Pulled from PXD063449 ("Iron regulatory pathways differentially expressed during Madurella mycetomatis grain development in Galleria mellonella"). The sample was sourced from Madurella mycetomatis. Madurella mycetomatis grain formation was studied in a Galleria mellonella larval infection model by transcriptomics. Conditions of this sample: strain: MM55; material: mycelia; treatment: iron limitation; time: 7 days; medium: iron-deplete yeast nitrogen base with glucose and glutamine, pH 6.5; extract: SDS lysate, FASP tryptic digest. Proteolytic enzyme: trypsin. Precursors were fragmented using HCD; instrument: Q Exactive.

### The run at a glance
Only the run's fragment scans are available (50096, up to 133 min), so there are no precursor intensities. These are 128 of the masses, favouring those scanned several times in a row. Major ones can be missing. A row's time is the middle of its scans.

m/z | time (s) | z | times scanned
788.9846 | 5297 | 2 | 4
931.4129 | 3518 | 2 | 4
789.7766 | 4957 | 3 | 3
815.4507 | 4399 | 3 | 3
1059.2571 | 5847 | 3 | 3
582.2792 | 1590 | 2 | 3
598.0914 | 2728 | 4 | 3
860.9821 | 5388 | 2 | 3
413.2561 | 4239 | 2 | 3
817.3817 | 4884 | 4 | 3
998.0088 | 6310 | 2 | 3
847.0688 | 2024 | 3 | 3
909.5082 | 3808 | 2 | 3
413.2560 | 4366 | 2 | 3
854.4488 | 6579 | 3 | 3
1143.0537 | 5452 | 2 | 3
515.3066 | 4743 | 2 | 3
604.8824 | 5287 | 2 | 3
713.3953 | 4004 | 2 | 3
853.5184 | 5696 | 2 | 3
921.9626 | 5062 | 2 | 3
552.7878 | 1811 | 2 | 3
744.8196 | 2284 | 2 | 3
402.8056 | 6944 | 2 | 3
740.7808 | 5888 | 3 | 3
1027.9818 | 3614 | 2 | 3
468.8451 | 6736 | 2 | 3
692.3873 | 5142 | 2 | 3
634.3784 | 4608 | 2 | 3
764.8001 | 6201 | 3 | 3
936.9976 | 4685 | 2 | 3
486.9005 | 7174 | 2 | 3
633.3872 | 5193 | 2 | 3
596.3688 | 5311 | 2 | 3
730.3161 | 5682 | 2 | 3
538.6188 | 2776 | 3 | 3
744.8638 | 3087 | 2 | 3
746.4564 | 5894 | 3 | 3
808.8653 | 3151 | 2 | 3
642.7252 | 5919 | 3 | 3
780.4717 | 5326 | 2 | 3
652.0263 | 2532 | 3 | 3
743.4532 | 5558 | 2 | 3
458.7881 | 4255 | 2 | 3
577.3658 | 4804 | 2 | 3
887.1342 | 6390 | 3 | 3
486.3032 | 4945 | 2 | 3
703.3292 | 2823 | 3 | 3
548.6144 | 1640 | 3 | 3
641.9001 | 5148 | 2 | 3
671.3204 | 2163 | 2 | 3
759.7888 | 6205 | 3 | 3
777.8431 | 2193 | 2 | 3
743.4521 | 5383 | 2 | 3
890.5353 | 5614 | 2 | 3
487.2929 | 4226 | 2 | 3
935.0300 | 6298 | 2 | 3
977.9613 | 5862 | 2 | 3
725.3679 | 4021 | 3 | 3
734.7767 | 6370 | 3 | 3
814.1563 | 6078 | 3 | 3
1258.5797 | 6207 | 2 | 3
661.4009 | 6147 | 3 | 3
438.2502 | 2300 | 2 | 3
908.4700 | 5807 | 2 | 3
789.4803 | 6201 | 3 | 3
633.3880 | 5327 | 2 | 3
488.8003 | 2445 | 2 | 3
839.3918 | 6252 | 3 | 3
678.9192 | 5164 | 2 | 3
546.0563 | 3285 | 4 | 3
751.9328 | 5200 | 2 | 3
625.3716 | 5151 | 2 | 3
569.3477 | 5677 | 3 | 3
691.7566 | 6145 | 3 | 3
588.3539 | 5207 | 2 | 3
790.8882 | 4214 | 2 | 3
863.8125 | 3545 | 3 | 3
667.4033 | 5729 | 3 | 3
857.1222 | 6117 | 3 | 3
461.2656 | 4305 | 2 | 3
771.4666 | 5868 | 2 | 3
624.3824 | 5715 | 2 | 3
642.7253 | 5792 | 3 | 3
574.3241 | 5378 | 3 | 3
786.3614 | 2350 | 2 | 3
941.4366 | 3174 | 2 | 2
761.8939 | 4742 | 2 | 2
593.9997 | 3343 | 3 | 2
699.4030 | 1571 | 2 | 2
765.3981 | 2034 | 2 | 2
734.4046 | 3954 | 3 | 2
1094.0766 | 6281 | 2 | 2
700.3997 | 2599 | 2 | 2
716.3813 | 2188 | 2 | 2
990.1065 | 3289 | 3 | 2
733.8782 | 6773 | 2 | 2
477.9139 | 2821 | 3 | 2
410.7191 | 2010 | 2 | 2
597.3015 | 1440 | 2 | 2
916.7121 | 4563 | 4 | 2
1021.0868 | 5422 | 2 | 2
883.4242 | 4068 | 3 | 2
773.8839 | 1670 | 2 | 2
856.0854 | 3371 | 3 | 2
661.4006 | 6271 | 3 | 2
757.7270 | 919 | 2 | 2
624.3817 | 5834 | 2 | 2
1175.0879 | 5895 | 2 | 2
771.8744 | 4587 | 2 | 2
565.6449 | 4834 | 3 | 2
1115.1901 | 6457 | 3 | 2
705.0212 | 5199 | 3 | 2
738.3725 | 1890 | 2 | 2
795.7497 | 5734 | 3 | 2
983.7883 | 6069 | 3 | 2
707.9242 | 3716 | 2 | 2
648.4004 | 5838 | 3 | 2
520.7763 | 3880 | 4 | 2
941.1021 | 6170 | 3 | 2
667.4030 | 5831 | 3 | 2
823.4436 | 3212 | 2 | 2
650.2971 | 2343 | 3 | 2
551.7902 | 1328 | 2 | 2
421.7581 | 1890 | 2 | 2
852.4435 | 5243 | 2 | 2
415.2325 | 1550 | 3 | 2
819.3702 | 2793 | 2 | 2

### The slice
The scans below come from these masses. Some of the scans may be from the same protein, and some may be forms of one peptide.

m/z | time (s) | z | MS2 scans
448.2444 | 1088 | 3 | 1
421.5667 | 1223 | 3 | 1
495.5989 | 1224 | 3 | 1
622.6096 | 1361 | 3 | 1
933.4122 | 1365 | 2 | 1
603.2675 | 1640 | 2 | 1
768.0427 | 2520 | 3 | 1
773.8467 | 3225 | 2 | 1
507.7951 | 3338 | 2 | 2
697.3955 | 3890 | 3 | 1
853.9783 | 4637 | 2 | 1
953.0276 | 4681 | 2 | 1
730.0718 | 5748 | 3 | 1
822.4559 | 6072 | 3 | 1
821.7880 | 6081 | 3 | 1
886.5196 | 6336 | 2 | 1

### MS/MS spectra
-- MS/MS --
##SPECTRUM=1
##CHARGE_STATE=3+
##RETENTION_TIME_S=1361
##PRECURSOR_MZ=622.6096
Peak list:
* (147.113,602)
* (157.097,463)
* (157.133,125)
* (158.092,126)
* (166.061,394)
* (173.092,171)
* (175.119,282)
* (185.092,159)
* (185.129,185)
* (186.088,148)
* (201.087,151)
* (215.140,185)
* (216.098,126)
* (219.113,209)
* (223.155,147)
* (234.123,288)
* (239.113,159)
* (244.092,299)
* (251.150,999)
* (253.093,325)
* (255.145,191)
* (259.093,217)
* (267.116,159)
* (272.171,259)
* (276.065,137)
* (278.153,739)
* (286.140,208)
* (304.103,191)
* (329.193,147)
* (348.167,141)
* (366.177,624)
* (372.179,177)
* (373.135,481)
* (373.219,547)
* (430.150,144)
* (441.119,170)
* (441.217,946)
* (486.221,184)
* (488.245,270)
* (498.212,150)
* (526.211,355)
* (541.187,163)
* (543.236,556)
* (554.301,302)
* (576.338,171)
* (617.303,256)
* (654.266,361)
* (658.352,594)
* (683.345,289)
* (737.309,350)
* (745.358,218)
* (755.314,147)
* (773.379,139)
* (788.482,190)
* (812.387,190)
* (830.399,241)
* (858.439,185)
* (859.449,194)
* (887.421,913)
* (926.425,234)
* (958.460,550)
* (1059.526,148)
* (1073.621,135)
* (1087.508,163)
Putative peptide: IHDC[Carbamidomethyl]QTNANEEIYMK
Certainty: very high, 99%
From: Importin subunit alpha (MMYC01_206886, A0A175VZ77)
Explained peaks:
m/z 251.150: b2
m/z 441.217: y3
m/z 278.153: y2
m/z 366.177: b3
m/z 147.113: y1
m/z 373.135: int NEE
m/z 654.266: b5
m/z 526.211: b4
m/z 737.309: b6-H2O
m/z 554.301: y4
m/z 683.345: y5
m/z 926.425: y7
m/z 812.387: y6
m/z 486.221: int NEEI
m/z 372.179: int EEI
m/z 498.212: a4
m/z 223.155: a2
m/z 755.314: b6
m/z 348.167: b3-H2O

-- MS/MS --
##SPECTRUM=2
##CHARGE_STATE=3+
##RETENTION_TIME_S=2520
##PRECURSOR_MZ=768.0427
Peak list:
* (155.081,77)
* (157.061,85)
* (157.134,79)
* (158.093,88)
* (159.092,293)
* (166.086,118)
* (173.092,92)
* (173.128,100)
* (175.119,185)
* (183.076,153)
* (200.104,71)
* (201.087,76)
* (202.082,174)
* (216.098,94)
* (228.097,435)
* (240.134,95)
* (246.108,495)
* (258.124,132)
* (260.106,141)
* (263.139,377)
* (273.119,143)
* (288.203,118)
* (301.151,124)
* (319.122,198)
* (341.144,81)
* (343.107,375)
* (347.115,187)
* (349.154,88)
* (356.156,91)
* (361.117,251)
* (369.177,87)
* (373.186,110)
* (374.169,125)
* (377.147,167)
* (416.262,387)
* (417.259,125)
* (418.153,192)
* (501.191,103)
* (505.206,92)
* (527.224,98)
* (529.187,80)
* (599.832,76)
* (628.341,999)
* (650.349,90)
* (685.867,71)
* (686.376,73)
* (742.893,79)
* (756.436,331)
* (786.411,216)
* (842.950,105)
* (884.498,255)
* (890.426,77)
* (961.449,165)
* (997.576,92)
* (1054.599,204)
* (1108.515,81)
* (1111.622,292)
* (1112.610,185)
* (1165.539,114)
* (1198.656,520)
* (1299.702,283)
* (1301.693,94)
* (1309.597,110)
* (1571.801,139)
Putative peptide: EAC[Carbamidomethyl]WAISNATSGGLQKPDQIR
Certainty: very high, 99%
From: Importin subunit alpha (MMYC01_206886, A0A175VZ77)
Explained peaks:
m/z 628.341: y5
m/z 1198.656: y11
m/z 246.108: int TSG
m/z 228.097: int TSG-H2O
m/z 416.262: y3
m/z 343.107: b3-H2O
m/z 756.436: y6
m/z 159.092: immonium W
m/z 1111.622: y10
m/z 1299.702: y12
m/z 884.498: y7
m/z 361.117: b3
m/z 786.411: y15++
m/z 1054.599: y9
m/z 319.122: int C[Carbamidomethyl]W-CO
m/z 418.153: int AC[Carbamidomethyl]W
m/z 347.115: int C[Carbamidomethyl]W
m/z 175.119: y1
m/z 202.082: int SN
m/z 183.076: b2-H2O
m/z 273.119: int SNA
m/z 1571.801: y15
m/z 258.124: int WA
m/z 374.169: int SNAT
m/z 288.203: y2
m/z 842.950: y16++
m/z 173.092: a2
m/z 997.576: y8
m/z 650.349: y12++
m/z 158.093: y1-NH3
m/z 341.144: int PDQ
m/z 529.187: b4-H2O
m/z 742.893: y14++
m/z 201.087: b2
m/z 599.832: y11++
m/z 685.867: y13++

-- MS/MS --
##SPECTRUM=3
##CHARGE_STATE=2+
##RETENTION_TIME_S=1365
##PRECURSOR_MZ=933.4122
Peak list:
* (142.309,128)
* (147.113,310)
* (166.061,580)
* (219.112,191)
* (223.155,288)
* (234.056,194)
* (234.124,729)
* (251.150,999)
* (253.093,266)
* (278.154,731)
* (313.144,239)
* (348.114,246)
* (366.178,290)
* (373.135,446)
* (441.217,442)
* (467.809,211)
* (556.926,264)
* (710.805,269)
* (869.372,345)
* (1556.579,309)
The same neutral mass as scan 1, at another charge and at about the same time. Shared peaks include that scan's b2, b3, y1, y2 and y3.
Putative peptide: IHDC[Carbamidomethyl]QTNANEEIYMK
Certainty: high, 90%
From: Importin subunit alpha (MMYC01_206886, A0A175VZ77)
Explained peaks:
m/z 251.150: b2
m/z 278.154: y2
m/z 373.135: int NEE
m/z 441.217: y3
m/z 147.113: y1
m/z 366.178: b3
m/z 223.155: a2
m/z 253.093: int HD

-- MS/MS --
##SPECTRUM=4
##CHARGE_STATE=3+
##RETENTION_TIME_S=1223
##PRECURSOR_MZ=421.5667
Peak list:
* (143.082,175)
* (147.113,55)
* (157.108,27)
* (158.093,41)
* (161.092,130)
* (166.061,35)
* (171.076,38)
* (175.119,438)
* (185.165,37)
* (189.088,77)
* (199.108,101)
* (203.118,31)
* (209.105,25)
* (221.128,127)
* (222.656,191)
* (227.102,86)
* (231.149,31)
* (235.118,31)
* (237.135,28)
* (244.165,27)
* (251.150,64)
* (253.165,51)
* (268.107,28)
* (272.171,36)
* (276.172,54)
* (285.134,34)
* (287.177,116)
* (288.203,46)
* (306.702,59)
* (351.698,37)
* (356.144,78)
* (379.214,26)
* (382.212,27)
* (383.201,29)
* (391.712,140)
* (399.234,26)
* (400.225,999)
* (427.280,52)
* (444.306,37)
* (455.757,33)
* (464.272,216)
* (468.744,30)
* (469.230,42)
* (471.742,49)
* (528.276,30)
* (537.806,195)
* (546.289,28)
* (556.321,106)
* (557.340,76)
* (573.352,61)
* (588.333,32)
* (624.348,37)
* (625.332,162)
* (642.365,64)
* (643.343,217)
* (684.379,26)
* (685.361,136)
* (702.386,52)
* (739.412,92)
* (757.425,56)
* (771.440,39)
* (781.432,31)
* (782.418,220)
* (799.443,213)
Putative peptide: STFKPEELRR
Certainty: very high, 99%
From: Importin subunit alpha (MMYC01_206886, A0A175VZ77)
Explained peaks:
m/z 400.225: y6++
m/z 175.119: y1
m/z 782.418: y6-NH3
m/z 464.272: y7++
m/z 799.443: y6
m/z 537.806: y8++
m/z 222.656: y3++
m/z 625.332: int PEELR
m/z 391.712: y6-NH3++
m/z 685.361: y5-NH3
m/z 161.092: a2
m/z 287.177: y4++
m/z 556.321: y4-NH3
m/z 199.108: int PE-CO
m/z 227.102: int PE
m/z 356.144: int PEE
m/z 189.088: b2
m/z 573.352: y4
m/z 276.172: int FK
m/z 702.386: y5
m/z 427.280: y3-NH3
m/z 469.230: int PEEL
m/z 158.093: y1-NH3
m/z 171.076: b2-H2O
m/z 351.698: y5++
m/z 444.306: y3
m/z 455.757: y7-NH3++
m/z 588.333: y9++
m/z 781.432: y6-H2O
m/z 528.276: int EELR
m/z 157.108: y1-H2O
m/z 684.379: y5-H2O
m/z 399.234: int ELR

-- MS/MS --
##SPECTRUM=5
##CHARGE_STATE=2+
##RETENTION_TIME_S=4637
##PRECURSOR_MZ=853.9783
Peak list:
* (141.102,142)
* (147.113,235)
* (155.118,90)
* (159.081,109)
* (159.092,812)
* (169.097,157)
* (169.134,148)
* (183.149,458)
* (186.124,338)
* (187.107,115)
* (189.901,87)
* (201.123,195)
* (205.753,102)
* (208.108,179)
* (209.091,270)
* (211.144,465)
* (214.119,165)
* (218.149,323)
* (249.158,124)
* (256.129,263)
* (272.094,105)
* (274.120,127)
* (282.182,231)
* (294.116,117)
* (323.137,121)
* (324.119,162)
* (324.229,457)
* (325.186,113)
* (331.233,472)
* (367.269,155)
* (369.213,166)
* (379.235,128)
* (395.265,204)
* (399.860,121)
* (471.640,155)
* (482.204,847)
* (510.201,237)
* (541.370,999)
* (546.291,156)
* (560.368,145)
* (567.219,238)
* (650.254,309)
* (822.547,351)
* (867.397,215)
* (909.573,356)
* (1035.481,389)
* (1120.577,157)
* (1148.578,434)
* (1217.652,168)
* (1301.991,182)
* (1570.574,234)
Putative peptide: QPDWGTISPALPILAK
Certainty: high, 90%
From: Importin subunit alpha (MMYC01_206886, A0A175VZ77)
Explained peaks:
m/z 541.370: y5
m/z 159.092: immonium W
m/z 331.233: y3
m/z 211.144: int LP
m/z 183.149: int LP-CO
m/z 324.229: int LPI
m/z 1148.578: b11-H2O
m/z 1035.481: b10-H2O
m/z 909.573: y9
m/z 822.547: y8
m/z 218.149: y2
m/z 209.091: b2-NH3
m/z 256.129: int SPA
m/z 567.219: b5-NH3
m/z 510.201: b4-NH3
m/z 147.113: y1
m/z 282.182: int PAL
m/z 867.397: b8-H2O
m/z 395.265: int ALPI
m/z 201.123: y2-NH3
m/z 208.108: b2-H2O
m/z 369.213: int ISPA
m/z 324.119: b3-NH3
m/z 169.097: int PA
m/z 141.102: int PA-CO
m/z 379.235: int PALP
m/z 323.137: b3-H2O

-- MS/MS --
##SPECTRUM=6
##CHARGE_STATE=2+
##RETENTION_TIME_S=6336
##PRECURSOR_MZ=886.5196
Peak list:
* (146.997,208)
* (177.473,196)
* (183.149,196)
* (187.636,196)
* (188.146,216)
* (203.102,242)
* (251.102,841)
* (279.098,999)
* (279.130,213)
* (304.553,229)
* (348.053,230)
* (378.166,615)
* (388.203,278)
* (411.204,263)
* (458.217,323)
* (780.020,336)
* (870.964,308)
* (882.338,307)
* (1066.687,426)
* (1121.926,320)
Putative peptide: DYVLSQGALRPLLTLL
Certainty: low, 60%
Close rivals: another sequence or form [low, 40%]
From: Importin subunit alpha (MMYC01_206886, A0A175VZ77), if the peptide is right
Explained peaks:
m/z 279.098: b2
m/z 251.102: a2
m/z 378.166: b3
m/z 1066.687: y10

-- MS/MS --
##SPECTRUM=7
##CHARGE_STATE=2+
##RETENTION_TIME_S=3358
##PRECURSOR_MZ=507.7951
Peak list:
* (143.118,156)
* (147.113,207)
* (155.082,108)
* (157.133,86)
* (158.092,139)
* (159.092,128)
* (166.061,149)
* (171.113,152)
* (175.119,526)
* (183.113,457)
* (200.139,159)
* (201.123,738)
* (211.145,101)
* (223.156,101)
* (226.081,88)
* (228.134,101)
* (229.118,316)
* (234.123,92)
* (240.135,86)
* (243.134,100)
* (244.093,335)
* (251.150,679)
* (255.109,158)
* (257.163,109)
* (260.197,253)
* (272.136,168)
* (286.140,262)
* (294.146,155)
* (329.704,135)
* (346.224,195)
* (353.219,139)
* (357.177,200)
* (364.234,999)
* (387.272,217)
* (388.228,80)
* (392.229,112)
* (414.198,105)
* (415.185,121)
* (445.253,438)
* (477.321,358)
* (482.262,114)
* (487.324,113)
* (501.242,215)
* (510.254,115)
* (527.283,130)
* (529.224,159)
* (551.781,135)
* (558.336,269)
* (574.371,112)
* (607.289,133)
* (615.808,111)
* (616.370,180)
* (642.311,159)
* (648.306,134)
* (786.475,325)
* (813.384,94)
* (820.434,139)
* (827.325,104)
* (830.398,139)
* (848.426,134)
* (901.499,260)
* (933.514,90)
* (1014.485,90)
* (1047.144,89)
Putative peptide: LDGLENILK
Certainty: very high, 99%
From: Importin subunit alpha (MMYC01_206886, A0A175VZ77)
Explained peaks:
m/z 201.123: a2
m/z 786.475: y7
m/z 229.118: b2
m/z 286.140: b3
m/z 901.499: y8
m/z 260.197: y2
m/z 147.113: y1
m/z 357.177: int LEN
m/z 616.370: y5
m/z 642.311: b6
m/z 415.185: int DGLE
m/z 510.254: b5-H2O
m/z 487.324: y4
m/z 414.198: int GLEN

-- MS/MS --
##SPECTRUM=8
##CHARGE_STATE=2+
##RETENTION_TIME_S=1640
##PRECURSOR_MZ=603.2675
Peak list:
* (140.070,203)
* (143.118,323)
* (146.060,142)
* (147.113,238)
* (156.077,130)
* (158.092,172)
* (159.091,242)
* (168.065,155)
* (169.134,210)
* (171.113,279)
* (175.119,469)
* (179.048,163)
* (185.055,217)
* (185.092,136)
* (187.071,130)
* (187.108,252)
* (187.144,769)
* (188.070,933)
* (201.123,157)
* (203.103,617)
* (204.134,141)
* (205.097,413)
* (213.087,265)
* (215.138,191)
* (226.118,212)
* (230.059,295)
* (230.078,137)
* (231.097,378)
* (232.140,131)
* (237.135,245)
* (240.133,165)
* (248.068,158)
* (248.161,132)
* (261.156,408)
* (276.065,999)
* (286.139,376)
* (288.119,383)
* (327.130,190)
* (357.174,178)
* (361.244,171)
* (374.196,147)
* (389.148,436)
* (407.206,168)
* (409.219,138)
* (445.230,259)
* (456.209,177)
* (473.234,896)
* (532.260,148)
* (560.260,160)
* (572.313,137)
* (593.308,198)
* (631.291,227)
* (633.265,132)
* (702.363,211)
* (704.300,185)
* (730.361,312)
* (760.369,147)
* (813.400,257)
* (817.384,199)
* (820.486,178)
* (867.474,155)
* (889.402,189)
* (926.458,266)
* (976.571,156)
Putative peptide: C[Carbamidomethyl]DLLAC[Carbamidomethyl]PDNK
Certainty: very high, 99%
From: Importin subunit alpha (MMYC01_206886, A0A175VZ77)
Explained peaks:
m/z 276.065: b2
m/z 473.234: y4
m/z 389.148: b3
m/z 261.156: y2
m/z 147.113: y1
m/z 817.384: y7
m/z 327.130: int PDN
m/z 704.300: y6
m/z 456.209: y4-NH3
m/z 248.068: a2
m/z 633.265: y5

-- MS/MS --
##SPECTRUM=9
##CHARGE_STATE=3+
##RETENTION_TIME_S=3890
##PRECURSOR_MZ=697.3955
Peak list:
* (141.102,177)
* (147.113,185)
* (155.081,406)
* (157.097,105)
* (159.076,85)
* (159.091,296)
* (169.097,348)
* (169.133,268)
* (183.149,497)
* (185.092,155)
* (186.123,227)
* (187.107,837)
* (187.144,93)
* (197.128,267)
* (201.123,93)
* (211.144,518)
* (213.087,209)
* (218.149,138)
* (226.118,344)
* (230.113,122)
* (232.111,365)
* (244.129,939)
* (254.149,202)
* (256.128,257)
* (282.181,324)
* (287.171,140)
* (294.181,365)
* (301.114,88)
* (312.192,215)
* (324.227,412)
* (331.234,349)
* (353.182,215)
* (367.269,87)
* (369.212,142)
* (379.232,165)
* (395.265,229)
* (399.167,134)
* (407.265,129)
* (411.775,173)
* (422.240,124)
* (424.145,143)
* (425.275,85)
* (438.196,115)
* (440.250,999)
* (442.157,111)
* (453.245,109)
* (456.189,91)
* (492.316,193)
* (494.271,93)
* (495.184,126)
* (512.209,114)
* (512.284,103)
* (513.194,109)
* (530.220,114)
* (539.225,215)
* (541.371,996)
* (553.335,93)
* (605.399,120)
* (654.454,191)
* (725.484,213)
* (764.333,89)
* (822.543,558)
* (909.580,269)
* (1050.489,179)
Relative to scan 5, this peptide measures about 383.22 Da heavier. Shared peaks include that scan's y1, y2, y3, y5, y8 and y9.
Putative peptide: GKTPQPDWGTISPALPILAK
Certainty: very high, 99%
From: Importin subunit alpha (MMYC01_206886, A0A175VZ77)
Explained peaks:
m/z 541.371: y5
m/z 822.543: y8
m/z 324.227: int LPI
m/z 331.234: y3
m/z 169.097: b2-NH3
m/z 282.181: int PAL
m/z 159.091: immonium W
m/z 909.580: y9
m/z 256.128: int SPA
m/z 395.265: int ALPI
m/z 186.123: b2
m/z 725.484: y7
m/z 492.316: int PALPI
m/z 654.454: y6
m/z 147.113: y1
m/z 1050.489: b10-H2O
m/z 411.775: y8++
m/z 379.232: int PALP
m/z 369.212: int ISPA
m/z 287.171: b3
m/z 218.149: y2
m/z 399.167: int PDW
m/z 605.399: int PALPIL
m/z 438.196: int PQPD
m/z 512.284: b5
m/z 201.123: y2-NH3
m/z 494.271: b5-H2O
m/z 456.189: int PDWG

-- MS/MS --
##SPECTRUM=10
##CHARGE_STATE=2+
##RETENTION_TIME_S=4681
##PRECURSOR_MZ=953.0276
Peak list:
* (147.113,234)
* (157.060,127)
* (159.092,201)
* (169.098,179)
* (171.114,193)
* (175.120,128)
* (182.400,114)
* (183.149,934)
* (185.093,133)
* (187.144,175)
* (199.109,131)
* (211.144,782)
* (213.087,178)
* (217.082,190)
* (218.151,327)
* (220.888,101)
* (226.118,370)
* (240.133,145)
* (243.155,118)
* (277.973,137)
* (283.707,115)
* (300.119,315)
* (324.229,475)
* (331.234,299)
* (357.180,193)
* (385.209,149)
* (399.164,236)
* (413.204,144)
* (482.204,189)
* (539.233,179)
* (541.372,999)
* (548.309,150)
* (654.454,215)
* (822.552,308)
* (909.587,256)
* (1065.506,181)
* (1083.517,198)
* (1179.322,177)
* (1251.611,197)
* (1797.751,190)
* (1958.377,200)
Relative to scan 9, this peptide measures about 185.12 Da lighter. The peaks in common include scan 9's y1, y2, y3, y5, y6, y8 and y9.
Putative peptide: TPQPDWGTISPALPILAK
Certainty: high, 90%
From: Importin subunit alpha (MMYC01_206886, A0A175VZ77)
Explained peaks:
m/z 541.372: y5
m/z 324.229: int LPI
m/z 218.151: y2
m/z 822.552: y8
m/z 331.234: y3
m/z 909.587: y9
m/z 147.113: y1
m/z 654.454: y6
m/z 159.092: immonium W
m/z 1083.517: b10
m/z 1251.611: b12
m/z 171.114: a2
m/z 1065.506: b10-H2O
m/z 199.109: b2

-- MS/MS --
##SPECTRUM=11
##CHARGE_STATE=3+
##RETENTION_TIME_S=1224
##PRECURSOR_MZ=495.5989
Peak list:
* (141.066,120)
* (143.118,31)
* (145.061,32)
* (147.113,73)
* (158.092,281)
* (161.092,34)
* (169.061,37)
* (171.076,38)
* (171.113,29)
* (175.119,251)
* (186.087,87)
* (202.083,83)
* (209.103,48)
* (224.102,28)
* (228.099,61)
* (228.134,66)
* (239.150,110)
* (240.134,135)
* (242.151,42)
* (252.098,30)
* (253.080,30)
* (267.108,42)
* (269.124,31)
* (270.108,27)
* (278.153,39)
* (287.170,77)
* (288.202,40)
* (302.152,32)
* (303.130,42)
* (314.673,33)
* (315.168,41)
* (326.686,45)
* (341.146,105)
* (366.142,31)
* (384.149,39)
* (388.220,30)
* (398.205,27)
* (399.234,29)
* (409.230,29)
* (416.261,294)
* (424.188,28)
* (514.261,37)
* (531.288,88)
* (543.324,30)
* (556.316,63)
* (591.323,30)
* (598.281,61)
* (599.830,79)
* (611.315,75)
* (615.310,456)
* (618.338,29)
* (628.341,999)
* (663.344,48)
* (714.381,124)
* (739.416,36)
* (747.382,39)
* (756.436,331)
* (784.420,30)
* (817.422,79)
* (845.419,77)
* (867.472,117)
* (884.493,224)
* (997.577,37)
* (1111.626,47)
Compared with scan 2, the neutral mass is about 817.33 Da lighter. Recurring here: that scan's y2, y3, y5, y6, y7, y8, y10 and y11++.
Putative peptide: NATSGGLQKPDQIR
Certainty: very high, 99%
From: Importin subunit alpha (MMYC01_206886, A0A175VZ77)
Explained peaks:
m/z 628.341: y5
m/z 756.436: y6
m/z 416.261: y3
m/z 158.092: a2
m/z 175.119: y1
m/z 884.493: y7
m/z 867.472: y7-NH3
m/z 341.146: int PDQ
m/z 531.288: y4
m/z 186.087: b2
m/z 202.083: int SGG
m/z 599.830: y11++
m/z 611.315: y5-NH3
m/z 228.134: int GGL
m/z 556.316: y10++
m/z 1111.626: y10
m/z 303.130: int TSGG
m/z 242.151: int LQ
m/z 315.168: int SGGL
m/z 288.202: y2
m/z 997.577: y8
m/z 514.261: y4-NH3
m/z 169.061: b2-NH3
m/z 739.416: y6-NH3
m/z 314.673: y5++
m/z 145.061: int SG
m/z 269.124: b3-H2O
m/z 143.118: int GL-CO
m/z 591.323: y11-NH3++
m/z 171.113: int GL
m/z 399.234: y3-NH3
m/z 270.108: b3-NH3

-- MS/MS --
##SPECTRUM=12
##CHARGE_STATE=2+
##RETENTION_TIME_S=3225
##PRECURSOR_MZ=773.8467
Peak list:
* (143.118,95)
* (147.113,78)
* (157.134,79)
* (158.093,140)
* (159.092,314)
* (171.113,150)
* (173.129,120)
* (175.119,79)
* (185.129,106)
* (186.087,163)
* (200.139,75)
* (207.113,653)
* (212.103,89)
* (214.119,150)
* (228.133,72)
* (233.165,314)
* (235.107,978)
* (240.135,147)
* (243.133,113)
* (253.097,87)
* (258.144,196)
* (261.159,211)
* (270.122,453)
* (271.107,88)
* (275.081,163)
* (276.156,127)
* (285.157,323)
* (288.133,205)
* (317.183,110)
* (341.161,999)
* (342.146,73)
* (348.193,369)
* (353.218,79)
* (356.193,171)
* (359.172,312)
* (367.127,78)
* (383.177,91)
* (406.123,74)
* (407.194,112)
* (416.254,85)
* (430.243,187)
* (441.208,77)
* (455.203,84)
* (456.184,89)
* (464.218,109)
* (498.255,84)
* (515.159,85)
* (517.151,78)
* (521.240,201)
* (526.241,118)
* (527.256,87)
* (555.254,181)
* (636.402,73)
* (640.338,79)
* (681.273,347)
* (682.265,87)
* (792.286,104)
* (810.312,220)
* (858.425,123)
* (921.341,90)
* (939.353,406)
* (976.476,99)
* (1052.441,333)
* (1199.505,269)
Putative peptide: YALFIEEC[Carbamidomethyl]GGMEK
Certainty: very high, 99%
From: Importin subunit alpha (MMYC01_206886, A0A175VZ77)
Explained peaks:
m/z 235.107: b2
m/z 207.113: a2
m/z 939.353: y8
m/z 348.193: b3
m/z 681.273: y6
m/z 1052.441: y9
m/z 1199.505: y10
m/z 810.312: y7
m/z 521.240: y5
m/z 258.144: y2-H2O
m/z 275.081: int C[Carbamidomethyl]GG
m/z 276.156: y2
m/z 407.194: y3
m/z 464.218: y4
m/z 921.341: y8-H2O
m/z 147.113: y1
m/z 406.123: int C[Carbamidomethyl]GGM

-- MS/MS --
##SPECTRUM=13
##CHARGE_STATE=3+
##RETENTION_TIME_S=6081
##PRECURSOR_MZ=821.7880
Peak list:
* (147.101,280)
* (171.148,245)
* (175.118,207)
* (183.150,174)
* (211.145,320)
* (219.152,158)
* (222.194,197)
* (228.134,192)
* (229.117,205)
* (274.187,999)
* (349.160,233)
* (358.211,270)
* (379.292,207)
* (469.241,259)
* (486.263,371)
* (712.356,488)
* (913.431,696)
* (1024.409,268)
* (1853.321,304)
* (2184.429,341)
Putative peptide: VVIEAGAVPIFVELLNSPEPDVR
Certainty: low, 60%
Close rivals: another sequence or form [low, 40%]
From: Importin subunit alpha (MMYC01_206886, A0A175VZ77), if the peptide is right
Explained peaks:
m/z 274.187: y2
m/z 913.431: y8
m/z 712.356: y6
m/z 486.263: y4
m/z 211.145: int PI
m/z 358.211: int PIF
m/z 469.241: y4-NH3
m/z 171.148: a2
m/z 175.118: y1
m/z 229.117: int VE
m/z 228.134: int LN
m/z 183.150: int PI-CO

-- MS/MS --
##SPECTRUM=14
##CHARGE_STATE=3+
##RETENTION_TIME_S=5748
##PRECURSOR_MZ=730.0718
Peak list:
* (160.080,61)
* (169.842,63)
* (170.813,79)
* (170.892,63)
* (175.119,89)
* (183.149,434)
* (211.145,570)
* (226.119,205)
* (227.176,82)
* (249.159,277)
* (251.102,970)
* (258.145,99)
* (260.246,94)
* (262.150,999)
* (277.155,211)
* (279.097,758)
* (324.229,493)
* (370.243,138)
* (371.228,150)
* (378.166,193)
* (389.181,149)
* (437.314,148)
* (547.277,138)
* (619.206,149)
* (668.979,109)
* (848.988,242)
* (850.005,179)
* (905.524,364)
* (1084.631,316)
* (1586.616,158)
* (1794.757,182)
Putative peptide: DYVLSQGALRPLLTLLGDSR with an M+1 precursor
Certainty: high, 90%
From: Importin subunit alpha (MMYC01_206886, A0A175VZ77)
Explained peaks:
m/z 262.150: y2
m/z 251.102: a2
m/z 279.097: b2
m/z 211.145: int PL
m/z 324.229: int PLL
m/z 183.149: int PL-CO
m/z 905.524: y17++
m/z 1084.631: y10
m/z 848.988: y16++
m/z 378.166: b3
m/z 547.277: y5
m/z 175.119: y1
m/z 227.176: int LL

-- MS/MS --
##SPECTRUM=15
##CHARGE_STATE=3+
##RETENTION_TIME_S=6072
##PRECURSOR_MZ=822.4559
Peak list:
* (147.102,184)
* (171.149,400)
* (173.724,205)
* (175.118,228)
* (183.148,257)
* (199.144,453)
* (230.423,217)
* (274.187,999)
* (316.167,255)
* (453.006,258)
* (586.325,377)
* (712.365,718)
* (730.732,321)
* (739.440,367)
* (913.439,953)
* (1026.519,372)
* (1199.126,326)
Putative peptide: VVIEAGAVPIFVELLNSPEPDVR with an M+2 precursor
Certainty: high, 90%
From: Importin subunit alpha (MMYC01_206886, A0A175VZ77)
Explained peaks:
m/z 274.187: y2
m/z 913.439: y8
m/z 712.365: y6
m/z 199.144: b2
m/z 171.149: a2
m/z 586.325: int PIFVE
m/z 1026.519: y9
m/z 739.440: b8
m/z 175.118: y1

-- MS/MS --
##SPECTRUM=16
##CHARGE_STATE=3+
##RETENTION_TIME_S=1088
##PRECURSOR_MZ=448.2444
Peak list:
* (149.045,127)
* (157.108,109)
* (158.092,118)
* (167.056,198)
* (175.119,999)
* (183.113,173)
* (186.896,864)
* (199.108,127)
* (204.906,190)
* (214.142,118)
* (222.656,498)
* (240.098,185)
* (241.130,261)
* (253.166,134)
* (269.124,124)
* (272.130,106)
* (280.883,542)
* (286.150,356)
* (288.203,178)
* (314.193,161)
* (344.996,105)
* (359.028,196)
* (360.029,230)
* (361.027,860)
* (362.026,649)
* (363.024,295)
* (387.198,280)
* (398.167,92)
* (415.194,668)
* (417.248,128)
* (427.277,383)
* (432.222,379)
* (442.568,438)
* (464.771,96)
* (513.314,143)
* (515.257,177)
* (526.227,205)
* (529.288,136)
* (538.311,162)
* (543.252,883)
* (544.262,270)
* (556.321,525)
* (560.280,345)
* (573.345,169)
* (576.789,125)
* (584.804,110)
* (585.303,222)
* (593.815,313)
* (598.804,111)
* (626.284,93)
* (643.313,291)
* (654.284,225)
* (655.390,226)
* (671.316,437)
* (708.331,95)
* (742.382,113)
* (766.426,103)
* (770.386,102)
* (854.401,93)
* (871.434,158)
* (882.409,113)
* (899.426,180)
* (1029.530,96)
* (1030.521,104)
Putative peptide: REEQQVEIRR
Certainty: very high, 99%
From: Importin subunit alpha (MMYC01_206886, A0A175VZ77)
Explained peaks:
m/z 175.119: y1
m/z 543.252: b4
m/z 415.194: b3
m/z 556.321: y4-NH3
m/z 222.656: y3++
m/z 442.568: prec-NH3+++
m/z 671.316: b5
m/z 427.277: y3-NH3
m/z 286.150: b2
m/z 593.815: y9++
m/z 643.313: a5
m/z 387.198: a3
m/z 655.390: y5-NH3
m/z 654.284: b5-NH3
m/z 585.303: y9-NH3++
m/z 526.227: b4-NH3
m/z 899.426: b7
m/z 515.257: a4
m/z 573.345: y4
m/z 314.193: y2-NH3
m/z 871.434: a7
m/z 529.288: y8++
m/z 269.124: b2-NH3
m/z 214.142: y3-NH3++
m/z 158.092: y1-NH3
m/z 742.382: a6
m/z 882.409: b7-NH3
m/z 584.804: b9++
m/z 157.108: y1-H2O
m/z 272.130: b4++
m/z 770.386: b6
m/z 464.771: y7++
m/z 398.167: b3-NH3

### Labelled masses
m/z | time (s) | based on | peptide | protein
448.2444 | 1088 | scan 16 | REEQQVEIRR | Importin subunit alpha (A0A175VZ77)
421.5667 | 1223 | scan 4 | STFKPEELRR | Importin subunit alpha (A0A175VZ77)
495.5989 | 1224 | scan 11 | NATSGGLQKPDQIR | Importin subunit alpha (A0A175VZ77)
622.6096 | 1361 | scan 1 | IHDC[Carbamidomethyl]QTNANEEIYMK | Importin subunit alpha (A0A175VZ77)
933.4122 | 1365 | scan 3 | IHDC[Carbamidomethyl]QTNANEEIYMK | Importin subunit alpha (A0A175VZ77)
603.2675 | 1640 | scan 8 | C[Carbamidomethyl]DLLAC[Carbamidomethyl]PDNK | Importin subunit alpha (A0A175VZ77)
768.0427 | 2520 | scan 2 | EAC[Carbamidomethyl]WAISNATSGGLQKPDQIR | Importin subunit alpha (A0A175VZ77)
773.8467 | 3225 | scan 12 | YALFIEEC[Carbamidomethyl]GGMEK | Importin subunit alpha (A0A175VZ77)
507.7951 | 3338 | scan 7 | LDGLENILK | Importin subunit alpha (A0A175VZ77)
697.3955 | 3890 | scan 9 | GKTPQPDWGTISPALPILAK | Importin subunit alpha (A0A175VZ77)
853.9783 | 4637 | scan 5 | QPDWGTISPALPILAK | Importin subunit alpha (A0A175VZ77)
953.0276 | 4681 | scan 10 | TPQPDWGTISPALPILAK | Importin subunit alpha (A0A175VZ77)
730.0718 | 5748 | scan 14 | DYVLSQGALRPLLTLLGDSR with an M+1 precursor | Importin subunit alpha (A0A175VZ77)
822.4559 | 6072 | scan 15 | VVIEAGAVPIFVELLNSPEPDVR with an M+2 precursor | Importin subunit alpha (A0A175VZ77)
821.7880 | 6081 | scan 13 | VVIEAGAVPIFVELLNSPEPDVR (uncertain) | Importin subunit alpha (A0A175VZ77), if the peptide is right
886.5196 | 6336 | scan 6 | DYVLSQGALRPLLTLL (uncertain) | Importin subunit alpha (A0A175VZ77), if the peptide is right

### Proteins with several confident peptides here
- Scans 1, 2, 3, 4, 5, 7, 8, 9, 10, 11, 12, 14, 15 and 16: 13 peptides of Importin subunit alpha (MMYC01_206886, A0A175VZ77). These scans cover residues 18-27, 29-38, 159-181, 200-219, 237-256, 394-414, 426-435, 441-449 and 468-495 of its 547 residues. Scans 6 and 13 may belong here too.